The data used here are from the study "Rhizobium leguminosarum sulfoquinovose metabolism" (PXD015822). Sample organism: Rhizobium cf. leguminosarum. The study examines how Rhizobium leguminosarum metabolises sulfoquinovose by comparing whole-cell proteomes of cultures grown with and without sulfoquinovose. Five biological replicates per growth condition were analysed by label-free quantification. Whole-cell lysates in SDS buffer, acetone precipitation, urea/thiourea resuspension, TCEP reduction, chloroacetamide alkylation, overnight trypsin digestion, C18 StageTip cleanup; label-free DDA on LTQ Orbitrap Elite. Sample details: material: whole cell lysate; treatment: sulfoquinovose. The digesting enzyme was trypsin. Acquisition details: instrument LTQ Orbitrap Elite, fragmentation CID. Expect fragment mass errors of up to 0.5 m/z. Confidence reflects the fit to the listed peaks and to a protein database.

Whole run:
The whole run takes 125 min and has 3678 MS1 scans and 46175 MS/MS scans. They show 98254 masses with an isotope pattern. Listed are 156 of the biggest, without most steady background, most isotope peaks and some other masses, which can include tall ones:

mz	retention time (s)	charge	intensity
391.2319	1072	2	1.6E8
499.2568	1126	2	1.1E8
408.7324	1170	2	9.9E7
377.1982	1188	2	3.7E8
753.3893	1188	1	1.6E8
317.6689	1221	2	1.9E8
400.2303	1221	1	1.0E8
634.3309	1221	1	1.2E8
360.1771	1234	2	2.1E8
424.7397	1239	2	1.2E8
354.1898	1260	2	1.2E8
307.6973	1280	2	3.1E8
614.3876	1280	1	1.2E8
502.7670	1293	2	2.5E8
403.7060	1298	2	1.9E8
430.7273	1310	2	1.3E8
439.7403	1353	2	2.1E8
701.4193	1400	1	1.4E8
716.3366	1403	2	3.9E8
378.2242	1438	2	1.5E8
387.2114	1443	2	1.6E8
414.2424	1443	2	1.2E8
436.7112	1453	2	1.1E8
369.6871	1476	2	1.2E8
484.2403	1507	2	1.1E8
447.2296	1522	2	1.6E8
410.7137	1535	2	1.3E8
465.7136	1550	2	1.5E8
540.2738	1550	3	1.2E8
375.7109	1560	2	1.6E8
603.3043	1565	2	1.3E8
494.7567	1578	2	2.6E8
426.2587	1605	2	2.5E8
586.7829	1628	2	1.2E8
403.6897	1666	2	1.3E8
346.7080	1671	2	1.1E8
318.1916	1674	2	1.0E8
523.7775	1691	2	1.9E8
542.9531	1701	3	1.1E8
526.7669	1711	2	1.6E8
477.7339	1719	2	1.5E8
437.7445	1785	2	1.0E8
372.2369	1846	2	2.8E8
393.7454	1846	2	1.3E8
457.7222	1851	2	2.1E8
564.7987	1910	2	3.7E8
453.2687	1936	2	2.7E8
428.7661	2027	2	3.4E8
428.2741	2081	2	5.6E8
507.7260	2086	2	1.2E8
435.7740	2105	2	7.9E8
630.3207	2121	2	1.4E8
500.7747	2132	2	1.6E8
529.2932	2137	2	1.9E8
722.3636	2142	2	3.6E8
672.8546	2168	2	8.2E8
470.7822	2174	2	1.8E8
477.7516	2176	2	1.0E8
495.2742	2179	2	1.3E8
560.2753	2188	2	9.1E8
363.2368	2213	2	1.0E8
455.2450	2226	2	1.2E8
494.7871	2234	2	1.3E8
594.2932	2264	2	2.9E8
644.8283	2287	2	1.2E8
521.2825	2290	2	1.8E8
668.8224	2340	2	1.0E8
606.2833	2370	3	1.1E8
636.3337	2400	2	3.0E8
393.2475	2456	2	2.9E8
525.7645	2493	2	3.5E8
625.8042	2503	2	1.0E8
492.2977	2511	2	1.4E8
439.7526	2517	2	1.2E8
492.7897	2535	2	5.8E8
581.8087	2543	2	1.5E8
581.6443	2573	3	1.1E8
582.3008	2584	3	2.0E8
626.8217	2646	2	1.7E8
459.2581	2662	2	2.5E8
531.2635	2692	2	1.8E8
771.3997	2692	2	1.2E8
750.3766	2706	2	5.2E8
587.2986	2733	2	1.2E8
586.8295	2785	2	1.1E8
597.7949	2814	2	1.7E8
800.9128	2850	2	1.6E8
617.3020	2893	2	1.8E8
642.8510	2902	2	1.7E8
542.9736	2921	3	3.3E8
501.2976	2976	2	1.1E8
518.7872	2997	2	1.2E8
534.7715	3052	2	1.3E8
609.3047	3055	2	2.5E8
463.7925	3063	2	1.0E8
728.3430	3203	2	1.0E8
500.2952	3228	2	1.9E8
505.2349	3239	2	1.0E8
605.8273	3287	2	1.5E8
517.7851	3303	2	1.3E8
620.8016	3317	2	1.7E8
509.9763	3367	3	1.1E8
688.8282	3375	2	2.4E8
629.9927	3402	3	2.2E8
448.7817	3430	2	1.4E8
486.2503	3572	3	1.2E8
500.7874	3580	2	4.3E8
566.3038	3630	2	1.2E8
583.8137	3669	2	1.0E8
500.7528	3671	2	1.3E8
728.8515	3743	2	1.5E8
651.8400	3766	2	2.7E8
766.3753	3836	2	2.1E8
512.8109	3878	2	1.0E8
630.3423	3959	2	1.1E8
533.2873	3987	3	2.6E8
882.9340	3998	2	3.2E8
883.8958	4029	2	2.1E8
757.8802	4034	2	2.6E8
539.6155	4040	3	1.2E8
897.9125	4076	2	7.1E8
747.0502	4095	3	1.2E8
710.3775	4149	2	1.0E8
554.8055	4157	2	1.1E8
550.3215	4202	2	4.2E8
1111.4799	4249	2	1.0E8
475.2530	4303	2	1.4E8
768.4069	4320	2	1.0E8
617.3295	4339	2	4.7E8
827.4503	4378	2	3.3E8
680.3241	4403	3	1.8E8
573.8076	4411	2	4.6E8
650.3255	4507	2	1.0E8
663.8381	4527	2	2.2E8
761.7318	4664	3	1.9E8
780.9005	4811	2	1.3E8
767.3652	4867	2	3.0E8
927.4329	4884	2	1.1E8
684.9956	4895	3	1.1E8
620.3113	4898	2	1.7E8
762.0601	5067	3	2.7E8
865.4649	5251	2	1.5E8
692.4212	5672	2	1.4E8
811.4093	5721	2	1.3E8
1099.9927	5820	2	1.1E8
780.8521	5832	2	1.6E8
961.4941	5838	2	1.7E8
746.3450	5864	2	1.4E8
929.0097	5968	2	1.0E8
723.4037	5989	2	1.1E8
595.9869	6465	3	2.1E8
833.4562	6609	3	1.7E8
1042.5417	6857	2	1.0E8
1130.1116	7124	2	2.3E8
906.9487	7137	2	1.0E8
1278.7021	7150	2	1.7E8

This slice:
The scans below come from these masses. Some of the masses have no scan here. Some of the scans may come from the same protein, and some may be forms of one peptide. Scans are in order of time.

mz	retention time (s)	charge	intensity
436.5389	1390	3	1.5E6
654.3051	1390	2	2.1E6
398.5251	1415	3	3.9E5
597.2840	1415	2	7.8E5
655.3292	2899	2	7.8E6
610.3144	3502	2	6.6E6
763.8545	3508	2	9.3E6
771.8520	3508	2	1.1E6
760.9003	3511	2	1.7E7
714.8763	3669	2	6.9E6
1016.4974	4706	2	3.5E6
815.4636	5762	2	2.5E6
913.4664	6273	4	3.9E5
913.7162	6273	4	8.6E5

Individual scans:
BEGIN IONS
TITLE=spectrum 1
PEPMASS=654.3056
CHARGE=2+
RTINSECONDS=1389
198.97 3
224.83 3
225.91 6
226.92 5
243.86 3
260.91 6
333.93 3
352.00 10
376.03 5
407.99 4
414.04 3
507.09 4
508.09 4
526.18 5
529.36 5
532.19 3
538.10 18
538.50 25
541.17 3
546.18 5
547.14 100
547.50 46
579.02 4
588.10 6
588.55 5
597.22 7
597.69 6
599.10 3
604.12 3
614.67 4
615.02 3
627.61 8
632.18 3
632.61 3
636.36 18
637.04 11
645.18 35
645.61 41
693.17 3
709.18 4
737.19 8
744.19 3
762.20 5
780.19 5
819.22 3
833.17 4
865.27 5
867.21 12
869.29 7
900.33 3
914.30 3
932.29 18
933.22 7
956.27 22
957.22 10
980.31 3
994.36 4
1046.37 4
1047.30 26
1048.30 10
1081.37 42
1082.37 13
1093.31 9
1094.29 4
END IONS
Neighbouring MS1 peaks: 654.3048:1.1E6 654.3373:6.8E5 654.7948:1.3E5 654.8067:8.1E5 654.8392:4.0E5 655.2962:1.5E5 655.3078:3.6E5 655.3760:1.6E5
Annotated peaks: 260.91 [y2 +KN], 376.03 [y3 +D], 546.18 [y5 +GL], 709.18 [y6 +Y], 869.29 [y7 +C(+57.02)], 956.27 [y8 +S], 1093.31 [y9 +H], 547.14 [y9++], 352.00 [b3 +TLH], 599.10 [b5 +SC(+57.02)], 762.20 [b6 +Y], 819.22 [b7 +G], 932.29 [b8 +L], 1047.30 [b9 +D], 538.10 [y9-H2O++], 744.19 [b6-H2O], 914.30 [b8-H2O], 645.61 [prec-H2O++], 933.22 [b8 isotope], 957.22 [y8 isotope], 1048.30 [b9 isotope], 1094.29 [y9 isotope]
Candidates:
- TLHSC(+57.02)YGLDKN (confidence 99%)

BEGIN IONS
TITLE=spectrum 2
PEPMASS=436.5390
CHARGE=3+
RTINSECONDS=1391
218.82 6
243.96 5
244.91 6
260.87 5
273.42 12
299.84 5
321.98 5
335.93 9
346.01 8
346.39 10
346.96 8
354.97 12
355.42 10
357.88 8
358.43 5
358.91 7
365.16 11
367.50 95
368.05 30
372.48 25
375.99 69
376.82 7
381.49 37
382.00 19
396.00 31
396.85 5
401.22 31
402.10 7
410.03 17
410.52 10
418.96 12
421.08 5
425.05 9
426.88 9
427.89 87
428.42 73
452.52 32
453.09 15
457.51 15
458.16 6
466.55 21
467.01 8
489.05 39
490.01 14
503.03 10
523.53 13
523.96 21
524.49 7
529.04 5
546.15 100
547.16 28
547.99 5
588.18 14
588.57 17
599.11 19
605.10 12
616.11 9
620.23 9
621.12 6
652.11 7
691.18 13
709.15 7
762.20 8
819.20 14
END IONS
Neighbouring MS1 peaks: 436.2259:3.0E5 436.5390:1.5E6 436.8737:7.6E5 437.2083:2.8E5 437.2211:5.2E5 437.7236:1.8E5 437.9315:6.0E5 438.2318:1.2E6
Same neutral mass as scan 1, at another charge and at about the same time. The peaks in common include scan 1's b5, b6, b7, y3, y5 and y6.
Annotated peaks: 375.99 [y3 +DKN], 489.05 [y4 +L], 546.15 [y5 +G], 709.15 [y6 +Y], 354.97 [y6++], 599.11 [b5], 762.20 [b6 +Y], 381.49 [b6++], 819.20 [b7 +G], 410.03 [b7++], 466.55 [b8++ +L], 588.18 [b10++ +DK], 243.96 [y2-NH3], 421.08 [b4-H2O], 401.22 [b7-H2O++], 376.82 [y3 isotope], 490.01 [y4 isotope]
Candidates:
- TLHSC(+57.02)YGLDKN (confidence 99%)

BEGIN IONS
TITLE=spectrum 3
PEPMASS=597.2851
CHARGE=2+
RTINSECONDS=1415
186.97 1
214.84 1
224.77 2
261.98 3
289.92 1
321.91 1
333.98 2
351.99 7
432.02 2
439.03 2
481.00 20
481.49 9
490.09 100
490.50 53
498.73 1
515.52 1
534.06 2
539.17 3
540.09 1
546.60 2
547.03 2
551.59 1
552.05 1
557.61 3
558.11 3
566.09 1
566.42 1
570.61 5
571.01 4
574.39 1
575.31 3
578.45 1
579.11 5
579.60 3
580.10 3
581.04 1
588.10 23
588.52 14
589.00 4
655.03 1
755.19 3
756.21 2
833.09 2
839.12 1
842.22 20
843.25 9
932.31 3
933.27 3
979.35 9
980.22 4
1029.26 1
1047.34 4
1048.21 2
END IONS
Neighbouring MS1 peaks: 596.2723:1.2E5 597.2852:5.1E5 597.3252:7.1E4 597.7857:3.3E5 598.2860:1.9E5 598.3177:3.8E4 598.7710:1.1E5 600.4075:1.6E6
Relative to scan 1, this peptide measures about 114.04 Da lighter. The peaks in common include that scan's b3, b8 and b9. Moved by the same mass, divided by the ion's charge: that scan's y3 to 261.98 (y2 here), y7 to 755.19 (y6 here), y8 to 842.22 (y7 here), y9 to 979.35 (y8 here), y9++ to 490.09 (y8++ here).
Annotated peaks: 261.98 [y2 +DK], 755.19 [y6], 842.22 [y7 +S], 979.35 [y8 +H], 490.09 [y8++], 546.60 [y9++ +L], 351.99 [b3 +TLH], 932.31 [b8], 1047.34 [b9 +D], 481.00 [y8-H2O++], 588.10 [prec-H2O++], 843.25 [y7 isotope], 980.22 [y8 isotope], 1048.21 [b9 isotope]
Candidates:
- TLHSC(+57.02)YGLDK (confidence 99%)

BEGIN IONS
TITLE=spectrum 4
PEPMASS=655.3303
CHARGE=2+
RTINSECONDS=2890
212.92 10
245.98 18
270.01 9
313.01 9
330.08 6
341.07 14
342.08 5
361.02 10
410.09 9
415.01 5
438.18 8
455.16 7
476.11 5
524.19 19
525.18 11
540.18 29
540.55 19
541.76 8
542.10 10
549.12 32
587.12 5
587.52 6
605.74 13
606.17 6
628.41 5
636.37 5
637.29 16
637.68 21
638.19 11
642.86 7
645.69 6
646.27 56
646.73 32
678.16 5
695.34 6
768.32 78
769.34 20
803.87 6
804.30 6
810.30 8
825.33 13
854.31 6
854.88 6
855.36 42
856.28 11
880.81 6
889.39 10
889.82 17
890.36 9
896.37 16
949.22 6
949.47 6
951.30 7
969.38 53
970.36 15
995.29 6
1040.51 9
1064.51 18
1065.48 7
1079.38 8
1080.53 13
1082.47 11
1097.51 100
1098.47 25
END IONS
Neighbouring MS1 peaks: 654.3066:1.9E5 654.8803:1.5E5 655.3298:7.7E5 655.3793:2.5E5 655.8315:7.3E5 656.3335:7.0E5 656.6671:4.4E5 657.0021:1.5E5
Annotated peaks: 245.98 [y2 +AR], 361.02 [y3 +D], 524.19 [y4 +Y], 768.32 [y6 +PF], 855.36 [y7 +S], 969.38 [y8 +N], 1040.51 [y9 +A], 1097.51 [y10 +G], 549.12 [y10++], 605.74 [y11++ +I], 270.01 [b3 +VIG], 341.07 [b4 +A], 455.16 [b5 +N], 949.47 [b9], 1064.51 [b10 +D], 951.30 [y8-H2O], 1079.38 [y10-H2O], 438.18 [b5-NH3], 646.27 [prec-H2O++], 856.28 [y7 isotope], 970.36 [y8 isotope], 1065.48 [b10 isotope], 1098.47 [y10 isotope]
Candidates:
- VIGANSPFYDAR (confidence 99%)

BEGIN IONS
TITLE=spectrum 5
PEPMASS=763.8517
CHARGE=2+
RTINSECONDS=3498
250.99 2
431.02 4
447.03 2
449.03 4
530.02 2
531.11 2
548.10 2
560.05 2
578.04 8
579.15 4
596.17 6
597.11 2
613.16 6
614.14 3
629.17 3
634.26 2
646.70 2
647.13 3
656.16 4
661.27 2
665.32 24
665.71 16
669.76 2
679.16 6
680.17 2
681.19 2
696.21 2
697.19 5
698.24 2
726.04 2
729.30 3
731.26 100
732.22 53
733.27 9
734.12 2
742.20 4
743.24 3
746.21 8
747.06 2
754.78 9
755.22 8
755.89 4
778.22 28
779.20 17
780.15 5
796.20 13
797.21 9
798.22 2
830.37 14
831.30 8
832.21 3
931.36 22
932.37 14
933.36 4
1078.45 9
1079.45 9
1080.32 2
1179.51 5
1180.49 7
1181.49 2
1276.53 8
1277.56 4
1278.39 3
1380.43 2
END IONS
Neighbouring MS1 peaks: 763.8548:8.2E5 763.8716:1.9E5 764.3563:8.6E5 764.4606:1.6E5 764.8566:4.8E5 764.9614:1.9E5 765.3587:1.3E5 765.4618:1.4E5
Annotated peaks: 634.26 [y6], 731.26 [y7 +P], 830.37 [y8 +V], 931.36 [y9 +T], 1078.45 [y10 +F], 1179.51 [y11 +T], 449.03 [b4], 596.17 [b5 +F], 697.19 [b6 +T], 796.20 [b7 +V], 1380.43 [b13], 431.02 [b4-H2O], 578.04 [b5-H2O], 679.16 [b6-H2O], 778.22 [b7-H2O], 754.78 [prec-H2O++], 597.11 [b5 isotope], 698.24 [b6 isotope], 732.22 [y7 isotope], 779.20 [b7-H2O isotope], 831.30 [y8 isotope], 932.37 [y9 isotope]
Candidates:
- TDMTFTVPSGDVEK (confidence 99%)

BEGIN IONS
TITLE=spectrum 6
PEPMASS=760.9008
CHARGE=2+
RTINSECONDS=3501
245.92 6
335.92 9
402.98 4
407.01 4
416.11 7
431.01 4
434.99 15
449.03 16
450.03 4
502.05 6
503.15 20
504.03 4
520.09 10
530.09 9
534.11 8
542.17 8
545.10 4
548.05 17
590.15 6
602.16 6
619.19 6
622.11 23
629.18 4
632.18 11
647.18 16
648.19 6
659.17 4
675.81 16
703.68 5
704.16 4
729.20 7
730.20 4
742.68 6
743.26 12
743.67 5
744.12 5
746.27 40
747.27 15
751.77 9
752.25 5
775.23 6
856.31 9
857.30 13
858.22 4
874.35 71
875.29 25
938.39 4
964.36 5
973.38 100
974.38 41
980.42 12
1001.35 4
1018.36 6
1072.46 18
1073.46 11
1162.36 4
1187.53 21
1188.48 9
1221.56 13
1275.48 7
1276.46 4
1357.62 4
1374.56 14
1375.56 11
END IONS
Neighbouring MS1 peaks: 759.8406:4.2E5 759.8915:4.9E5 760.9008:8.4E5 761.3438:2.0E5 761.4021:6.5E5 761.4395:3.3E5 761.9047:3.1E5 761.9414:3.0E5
Annotated peaks: 245.92 [y2 +VK], 416.11 [y4 +GL], 503.15 [y5 +S], 632.18 [y6 +E], 746.27 [y7 +N], 874.35 [y8 +Q], 973.38 [y9 +V], 1072.46 [y10 +V], 1187.53 [y11 +D], 675.81 [y12++ +Y], 704.16 [y13++ +G], 449.03 [b4], 548.05 [b5 +V], 647.18 [b6 +V], 775.23 [b7 +Q], 1018.36 [b9 +NE], 1162.36 [b11 +SG], 1275.48 [b12 +L], 1374.56 [b13 +V], 729.20 [y7-NH3], 856.31 [y8-H2O], 857.30 [y8-NH3], 431.01 [b4-H2O], 530.09 [b5-H2O], 629.18 [b6-H2O], 1001.35 [b9-NH3], 1357.62 [b13-NH3], 520.09 [a5], 619.19 [a6], 751.77 [prec-H2O++], 450.03 [b4 isotope], 504.03 [y5 isotope], 648.19 [b6 isotope], 730.20 [y7-NH3 isotope], 747.27 [y7 isotope], 858.22 [y8-NH3 isotope], 875.29 [y8 isotope], 974.38 [y9 isotope], 1073.46 [y10 isotope], 1188.48 [y11 isotope], 1276.46 [b12 isotope], 1375.56 [b13 isotope]
Candidates:
- IGYDVVQNESGLVK (confidence 99%)

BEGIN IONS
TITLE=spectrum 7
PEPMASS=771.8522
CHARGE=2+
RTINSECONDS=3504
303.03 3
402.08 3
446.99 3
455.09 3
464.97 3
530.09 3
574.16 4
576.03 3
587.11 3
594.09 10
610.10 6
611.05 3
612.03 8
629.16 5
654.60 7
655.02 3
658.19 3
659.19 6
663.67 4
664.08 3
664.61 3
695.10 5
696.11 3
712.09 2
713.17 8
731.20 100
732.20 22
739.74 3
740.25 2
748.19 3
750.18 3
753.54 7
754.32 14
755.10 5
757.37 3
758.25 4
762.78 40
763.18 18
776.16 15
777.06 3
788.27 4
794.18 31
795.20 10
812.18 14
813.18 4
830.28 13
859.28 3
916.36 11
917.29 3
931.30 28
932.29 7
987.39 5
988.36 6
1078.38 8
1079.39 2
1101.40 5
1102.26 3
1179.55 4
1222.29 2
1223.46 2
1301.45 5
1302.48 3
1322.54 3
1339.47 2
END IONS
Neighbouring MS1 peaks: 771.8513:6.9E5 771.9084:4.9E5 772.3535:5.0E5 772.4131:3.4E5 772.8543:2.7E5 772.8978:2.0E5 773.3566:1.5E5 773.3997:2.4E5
Compared with scan 5, the neutral mass is about 16.00 Da heavier. Recurring here: that scan's y7, y8, y9, y10 and y11. Moved by the same mass: that scan's b4 to 464.97, b5 to 612.03, b6 to 713.17, b7 to 812.18.
Annotated peaks: 731.20 [y7], 830.28 [y8 +V], 931.30 [y9 +T], 1078.38 [y10 +F], 1179.55 [y11 +T], 663.67 [y12++ +M(+15.99)], 464.97 [b4], 612.03 [b5 +F], 713.17 [b6 +T], 812.18 [b7 +V], 530.09 [y5-NH3], 446.99 [b4-H2O], 594.09 [b5-H2O], 695.10 [b6-H2O], 794.18 [b7-H2O], 762.78 [prec-H2O++], 732.20 [y7 isotope], 795.20 [b7-H2O isotope], 932.29 [y9 isotope], 1079.39 [y10 isotope]
Candidates:
- TDM(+15.99)TFTVPSGDVEK (confidence 90%)

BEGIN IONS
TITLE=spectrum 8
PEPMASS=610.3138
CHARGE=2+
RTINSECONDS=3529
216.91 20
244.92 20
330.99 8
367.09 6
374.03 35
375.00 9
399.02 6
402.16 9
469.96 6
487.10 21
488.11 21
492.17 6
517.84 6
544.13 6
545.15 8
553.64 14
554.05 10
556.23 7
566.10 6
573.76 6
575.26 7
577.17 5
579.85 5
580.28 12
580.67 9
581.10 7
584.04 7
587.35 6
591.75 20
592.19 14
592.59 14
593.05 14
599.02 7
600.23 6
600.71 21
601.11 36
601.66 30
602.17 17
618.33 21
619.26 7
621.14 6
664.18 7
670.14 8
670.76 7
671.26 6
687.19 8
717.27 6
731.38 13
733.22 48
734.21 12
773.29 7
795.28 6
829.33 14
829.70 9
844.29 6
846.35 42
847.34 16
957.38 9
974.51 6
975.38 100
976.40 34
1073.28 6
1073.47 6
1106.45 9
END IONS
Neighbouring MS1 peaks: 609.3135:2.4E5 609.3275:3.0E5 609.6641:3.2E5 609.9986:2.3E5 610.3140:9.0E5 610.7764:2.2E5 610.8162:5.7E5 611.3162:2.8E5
Annotated peaks: 618.33 [y6], 733.22 [y7 +D], 367.09 [y7++], 846.35 [y8 +I], 975.38 [y9 +E], 488.11 [y9++], 1106.45 [y10 +M], 553.64 [y10++], 244.92 [b2 +IM], 374.03 [b3 +E], 487.10 [b4 +I], 1073.28 [b10], 544.13 [y5-NH3], 829.33 [y8-NH3], 957.38 [y9-H2O], 216.91 [a2], 601.11 [prec-H2O++], 375.00 [b3 isotope], 619.26 [y6 isotope], 734.21 [y7 isotope], 847.34 [y8 isotope], 976.40 [y9 isotope]
Candidates:
- IMEIDGSDIVK (confidence 99%)

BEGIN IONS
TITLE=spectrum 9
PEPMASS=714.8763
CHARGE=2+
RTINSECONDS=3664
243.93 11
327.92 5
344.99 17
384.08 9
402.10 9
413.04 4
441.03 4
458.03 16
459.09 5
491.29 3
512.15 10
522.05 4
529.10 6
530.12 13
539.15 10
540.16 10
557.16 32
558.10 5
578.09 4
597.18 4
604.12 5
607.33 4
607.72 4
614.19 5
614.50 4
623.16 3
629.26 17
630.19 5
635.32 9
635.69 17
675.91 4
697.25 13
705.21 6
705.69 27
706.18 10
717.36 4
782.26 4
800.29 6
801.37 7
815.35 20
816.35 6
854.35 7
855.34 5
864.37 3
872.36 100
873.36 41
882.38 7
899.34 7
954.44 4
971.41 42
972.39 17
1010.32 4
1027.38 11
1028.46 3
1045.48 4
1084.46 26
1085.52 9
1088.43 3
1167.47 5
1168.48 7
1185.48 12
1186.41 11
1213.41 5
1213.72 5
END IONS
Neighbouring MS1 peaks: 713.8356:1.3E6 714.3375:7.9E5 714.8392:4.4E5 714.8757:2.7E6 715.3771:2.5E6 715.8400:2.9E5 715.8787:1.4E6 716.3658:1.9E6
Annotated peaks: 243.93 [y2 +PK], 402.10 [y4 +GT], 530.12 [y5 +Q], 629.26 [y6 +V], 815.35 [y7 +W], 872.36 [y8 +G], 971.41 [y9 +V], 1084.46 [y10 +L], 607.33 [y11++ +E], 458.03 [b4], 557.16 [b5 +V], 614.19 [b6 +G], 800.29 [b7 +W], 899.34 [b8 +V], 1027.38 [b9 +Q], 1185.48 [b11 +GT], 384.08 [y4-H2O], 512.15 [y5-H2O], 854.35 [y8-H2O], 954.44 [y9-NH3], 327.92 [b3-NH3], 441.03 [b4-NH3], 539.15 [b5-H2O], 597.18 [b6-NH3], 782.26 [b7-H2O], 882.38 [b8-NH3], 1010.32 [b9-NH3], 1167.47 [b11-H2O], 1168.48 [b11-NH3], 529.10 [a5], 344.99 [b3 or y3], 705.69 [prec-H2O++], 459.09 [b4 isotope], 558.10 [b5 isotope], 630.19 [y6 isotope], 816.35 [y7 isotope], 873.36 [y8 isotope], 972.39 [y9 isotope], 1028.46 [b9 isotope], 1085.52 [y10 isotope], 1186.41 [b11 isotope]
Candidates:
- TNELVGWVQGTPK (confidence 99%)

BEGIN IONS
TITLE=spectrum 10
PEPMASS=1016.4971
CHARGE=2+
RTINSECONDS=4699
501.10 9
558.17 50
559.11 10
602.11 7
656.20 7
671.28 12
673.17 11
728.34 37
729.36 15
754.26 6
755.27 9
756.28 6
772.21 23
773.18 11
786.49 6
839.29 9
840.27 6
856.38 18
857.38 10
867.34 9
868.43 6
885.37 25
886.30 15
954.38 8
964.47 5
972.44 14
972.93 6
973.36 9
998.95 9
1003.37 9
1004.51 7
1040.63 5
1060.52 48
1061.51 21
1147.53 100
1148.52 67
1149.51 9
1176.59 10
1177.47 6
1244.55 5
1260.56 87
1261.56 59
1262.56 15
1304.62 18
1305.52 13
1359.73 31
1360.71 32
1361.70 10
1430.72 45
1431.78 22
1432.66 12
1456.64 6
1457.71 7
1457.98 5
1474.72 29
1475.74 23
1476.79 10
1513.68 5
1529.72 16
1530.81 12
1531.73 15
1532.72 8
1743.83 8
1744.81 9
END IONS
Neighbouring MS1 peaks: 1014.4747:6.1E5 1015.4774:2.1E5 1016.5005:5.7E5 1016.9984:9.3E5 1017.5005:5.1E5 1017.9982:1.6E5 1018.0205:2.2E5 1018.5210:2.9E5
Annotated peaks: 501.10 [y4], 558.17 [y5 +G], 671.28 [y6 +L], 728.34 [y7 +G], 856.38 [y8 +Q], 1003.37 [y9 +F], 1060.52 [y10 +G], 1147.53 [y11 +S], 1260.56 [y12 +I], 1359.73 [y13 +V], 1430.72 [y14 +A], 1529.72 [y15 +V], 602.11 [b6], 673.17 [b7 +A], 772.21 [b8 +V], 885.37 [b9 +I], 972.44 [b10 +S], 1176.59 [b12 +GF], 1304.62 [b13 +Q], 1474.72 [b15 +GL], 1531.73 [b16 +G], 1743.83 [b18 +PD], 839.29 [y8-NH3], 656.20 [b7-NH3], 754.26 [b8-H2O], 755.27 [b8-NH3], 867.34 [b9-H2O], 954.38 [b10-H2O], 1456.64 [b15-H2O], 1457.71 [b15-NH3], 1513.68 [b16-H2O], 559.11 [y5 isotope], 729.36 [y7 isotope], 773.18 [b8 isotope], 840.27 [y8-NH3 isotope], 886.30 [b9 isotope], 1004.51 [y9 isotope], 1061.51 [y10 isotope], 1148.52 [y11 isotope], 1177.47 [b12 isotope], 1261.56 [y12 isotope], 1305.52 [b13 isotope], 1360.71 [y13 isotope], 1431.78 [y14 isotope], 1475.74 [b15 isotope], 1530.81 [y15 isotope], 1532.72 [b16 isotope], 1744.81 [b18 isotope]
Candidates:
- MGEGQVAVISGFQGLGPDNR (confidence 99%)

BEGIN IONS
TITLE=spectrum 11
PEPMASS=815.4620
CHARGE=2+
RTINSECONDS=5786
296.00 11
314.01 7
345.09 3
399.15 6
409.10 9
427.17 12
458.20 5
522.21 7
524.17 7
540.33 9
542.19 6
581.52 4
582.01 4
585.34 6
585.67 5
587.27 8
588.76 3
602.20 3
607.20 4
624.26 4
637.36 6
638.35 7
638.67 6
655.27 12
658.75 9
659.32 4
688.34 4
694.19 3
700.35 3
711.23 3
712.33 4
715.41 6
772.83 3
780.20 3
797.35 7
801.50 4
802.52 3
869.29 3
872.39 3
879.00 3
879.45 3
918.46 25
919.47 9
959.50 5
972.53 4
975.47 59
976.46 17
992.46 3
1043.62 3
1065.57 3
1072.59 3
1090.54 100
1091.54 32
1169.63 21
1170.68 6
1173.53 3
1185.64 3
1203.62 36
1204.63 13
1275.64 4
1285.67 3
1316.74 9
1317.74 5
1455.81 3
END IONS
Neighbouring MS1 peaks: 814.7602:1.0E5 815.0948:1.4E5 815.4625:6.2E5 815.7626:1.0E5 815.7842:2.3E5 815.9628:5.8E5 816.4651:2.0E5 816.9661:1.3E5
Annotated peaks: 345.09 [y3 +AVR], 458.20 [y4 +L], 587.27 [y5 +E], 918.46 [y8 +PYA], 975.47 [y9 +G], 1090.54 [y10 +D], 1203.62 [y11 +I], 1316.74 [y12 +L], 658.75 [y12++], 715.41 [y13++ +I], 427.17 [b4], 540.33 [b5 +I], 655.27 [b6 +D], 712.33 [b7 +G], 972.53 [b9 +PY], 1043.62 [b10 +A], 1285.67 [b12 +EL], 1455.81 [b14 +AV], 1072.59 [y10-H2O], 1185.64 [y11-H2O], 409.10 [b4-H2O], 637.36 [b6-H2O], 638.35 [b6-NH3], 919.47 [y8 isotope], 976.46 [y9 isotope], 1091.54 [y10 isotope], 1204.63 [y11 isotope], 1317.74 [y12 isotope]
Candidates:
- ISILIDGPYAELAVR (confidence 99%)

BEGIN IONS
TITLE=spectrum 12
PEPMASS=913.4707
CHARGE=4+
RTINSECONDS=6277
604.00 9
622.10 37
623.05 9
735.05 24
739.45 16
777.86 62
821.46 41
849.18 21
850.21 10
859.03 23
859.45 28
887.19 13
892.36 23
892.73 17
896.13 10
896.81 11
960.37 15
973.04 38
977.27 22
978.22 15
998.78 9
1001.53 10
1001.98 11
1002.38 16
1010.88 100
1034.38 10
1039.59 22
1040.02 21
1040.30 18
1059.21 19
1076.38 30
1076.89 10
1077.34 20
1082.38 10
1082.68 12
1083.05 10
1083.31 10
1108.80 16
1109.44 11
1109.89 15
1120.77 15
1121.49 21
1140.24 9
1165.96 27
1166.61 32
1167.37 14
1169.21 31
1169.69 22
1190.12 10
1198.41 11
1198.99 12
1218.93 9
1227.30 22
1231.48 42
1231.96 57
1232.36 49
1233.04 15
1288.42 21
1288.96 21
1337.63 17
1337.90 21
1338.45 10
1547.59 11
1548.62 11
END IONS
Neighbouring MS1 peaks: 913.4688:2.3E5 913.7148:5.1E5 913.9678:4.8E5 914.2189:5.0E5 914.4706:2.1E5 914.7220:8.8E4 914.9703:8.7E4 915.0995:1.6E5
Annotated peaks: 622.10 [y6], 849.18 [y8 +NI], 977.27 [y9 +Q], 1076.38 [y10 +V], 1198.99 [y22++], 1227.30 [y23++ +G], 1002.38 [b20++], 1166.61 [b23++ +NVD], 777.86 [b23+++], 1231.96 [b24++ +M], 821.46 [b24+++], 1337.63 [b26++ +IV], 973.04 [b28+++ +QN], 1169.21 [b34+++], 1034.38 [b11-NH3], 623.05 [y6 isotope], 850.21 [y8 isotope], 978.22 [y9 isotope]
Candidates:
- LADRPGVSAAIFGPLAESHINVDMIVQNISEDGSK (confidence 90%)

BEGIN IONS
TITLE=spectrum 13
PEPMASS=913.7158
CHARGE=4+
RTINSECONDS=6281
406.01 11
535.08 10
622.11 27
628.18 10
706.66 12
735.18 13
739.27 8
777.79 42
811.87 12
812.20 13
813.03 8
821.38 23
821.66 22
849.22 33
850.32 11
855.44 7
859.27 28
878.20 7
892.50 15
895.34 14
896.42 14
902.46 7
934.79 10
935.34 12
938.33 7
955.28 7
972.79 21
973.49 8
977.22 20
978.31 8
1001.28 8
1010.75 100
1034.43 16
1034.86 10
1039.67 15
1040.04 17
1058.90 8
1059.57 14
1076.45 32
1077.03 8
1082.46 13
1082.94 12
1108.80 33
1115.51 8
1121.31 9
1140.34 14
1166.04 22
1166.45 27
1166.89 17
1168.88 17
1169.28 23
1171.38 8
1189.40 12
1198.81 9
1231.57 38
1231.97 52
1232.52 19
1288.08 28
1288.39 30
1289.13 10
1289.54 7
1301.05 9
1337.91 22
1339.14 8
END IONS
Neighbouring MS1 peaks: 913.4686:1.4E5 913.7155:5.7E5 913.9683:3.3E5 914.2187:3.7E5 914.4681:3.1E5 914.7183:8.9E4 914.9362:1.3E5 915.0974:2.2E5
Annotated peaks: 406.01 [y4], 535.08 [y5 +E], 622.11 [y6 +S], 735.18 [y7 +I], 849.22 [y8 +N], 977.22 [y9 +Q], 1076.45 [y10 +V], 1189.40 [y11 +I], 1198.81 [y22++], 1301.05 [y24++ +FG], 938.33 [b10], 1058.90 [b21++], 1108.80 [b22++ +V], 1166.45 [b23++ +D], 777.79 [b23+++], 1231.97 [b24++ +M], 1288.39 [b25++ +I], 859.27 [b25+++], 1337.91 [b26++ +V], 1010.75 [b29+++ +QNI], 1039.67 [b30+++ +S], 1171.38 [y11-H2O], 1034.43 [b11-NH3], 978.31 [y9 isotope]
Candidates:
- LADRPGVSAAIFGPLAESHINVDMIVQNISEDGSK via the M+1 peak (confidence 90%)
- LADRPGVSAAIFGPLAESHIN(+0.98)VDMIVQNISEDGSK (confidence 5%)
The extra dalton could be deamidation or an isotope peak.

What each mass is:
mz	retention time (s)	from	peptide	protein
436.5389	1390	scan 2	TLHSC(+57.02)YGLDKN	Aspartokinase (A0A154IMU0)
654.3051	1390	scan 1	TLHSC(+57.02)YGLDKN	Aspartokinase (A0A154IMU0)
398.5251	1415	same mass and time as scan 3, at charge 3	TLHSC(+57.02)YGLDK	Aspartokinase (A0A154IMU0)
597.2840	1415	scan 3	TLHSC(+57.02)YGLDK	Aspartokinase (A0A154IMU0)
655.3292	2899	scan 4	VIGANSPFYDAR	Aspartokinase (A0A154IMU0)
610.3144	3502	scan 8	IMEIDGSDIVK	Aspartokinase (A0A154IMU0)
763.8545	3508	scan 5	TDMTFTVPSGDVEK	Aspartokinase (A0A154IMU0)
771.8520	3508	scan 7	TDM(+15.99)TFTVPSGDVEK	Aspartokinase (A0A154IMU0)
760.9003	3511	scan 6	IGYDVVQNESGLVK	Aspartokinase (A0A154IMU0)
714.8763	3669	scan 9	TNELVGWVQGTPK	Aspartokinase (A0A154IMU0)
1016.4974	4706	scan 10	MGEGQVAVISGFQGLGPDNR	Aspartokinase (A0A154IMU0)
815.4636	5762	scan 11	ISILIDGPYAELAVR	Aspartokinase (A0A154IMU0)
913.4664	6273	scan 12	LADRPGVSAAIFGPLAESHINVDMIVQNISEDGSK	Aspartokinase (A0A154IMU0)
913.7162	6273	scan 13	LADRPGVSAAIFGPLAESHINVDMIVQNISEDGSK via the M+1 peak	Aspartokinase (A0A154IMU0)

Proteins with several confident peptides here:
- Scans 1, 2, 3, 4, 5, 6, 7, 8, 9, 10, 11, 12 and 13: 10 peptides of Aspartokinase (A4A59_00750, A0A154IMU0, Rhizobium leguminosarum). These scans cover residues 47-71, 120-130, 132-151, 287-335, 347-360 and 399-424 of its 424 residues.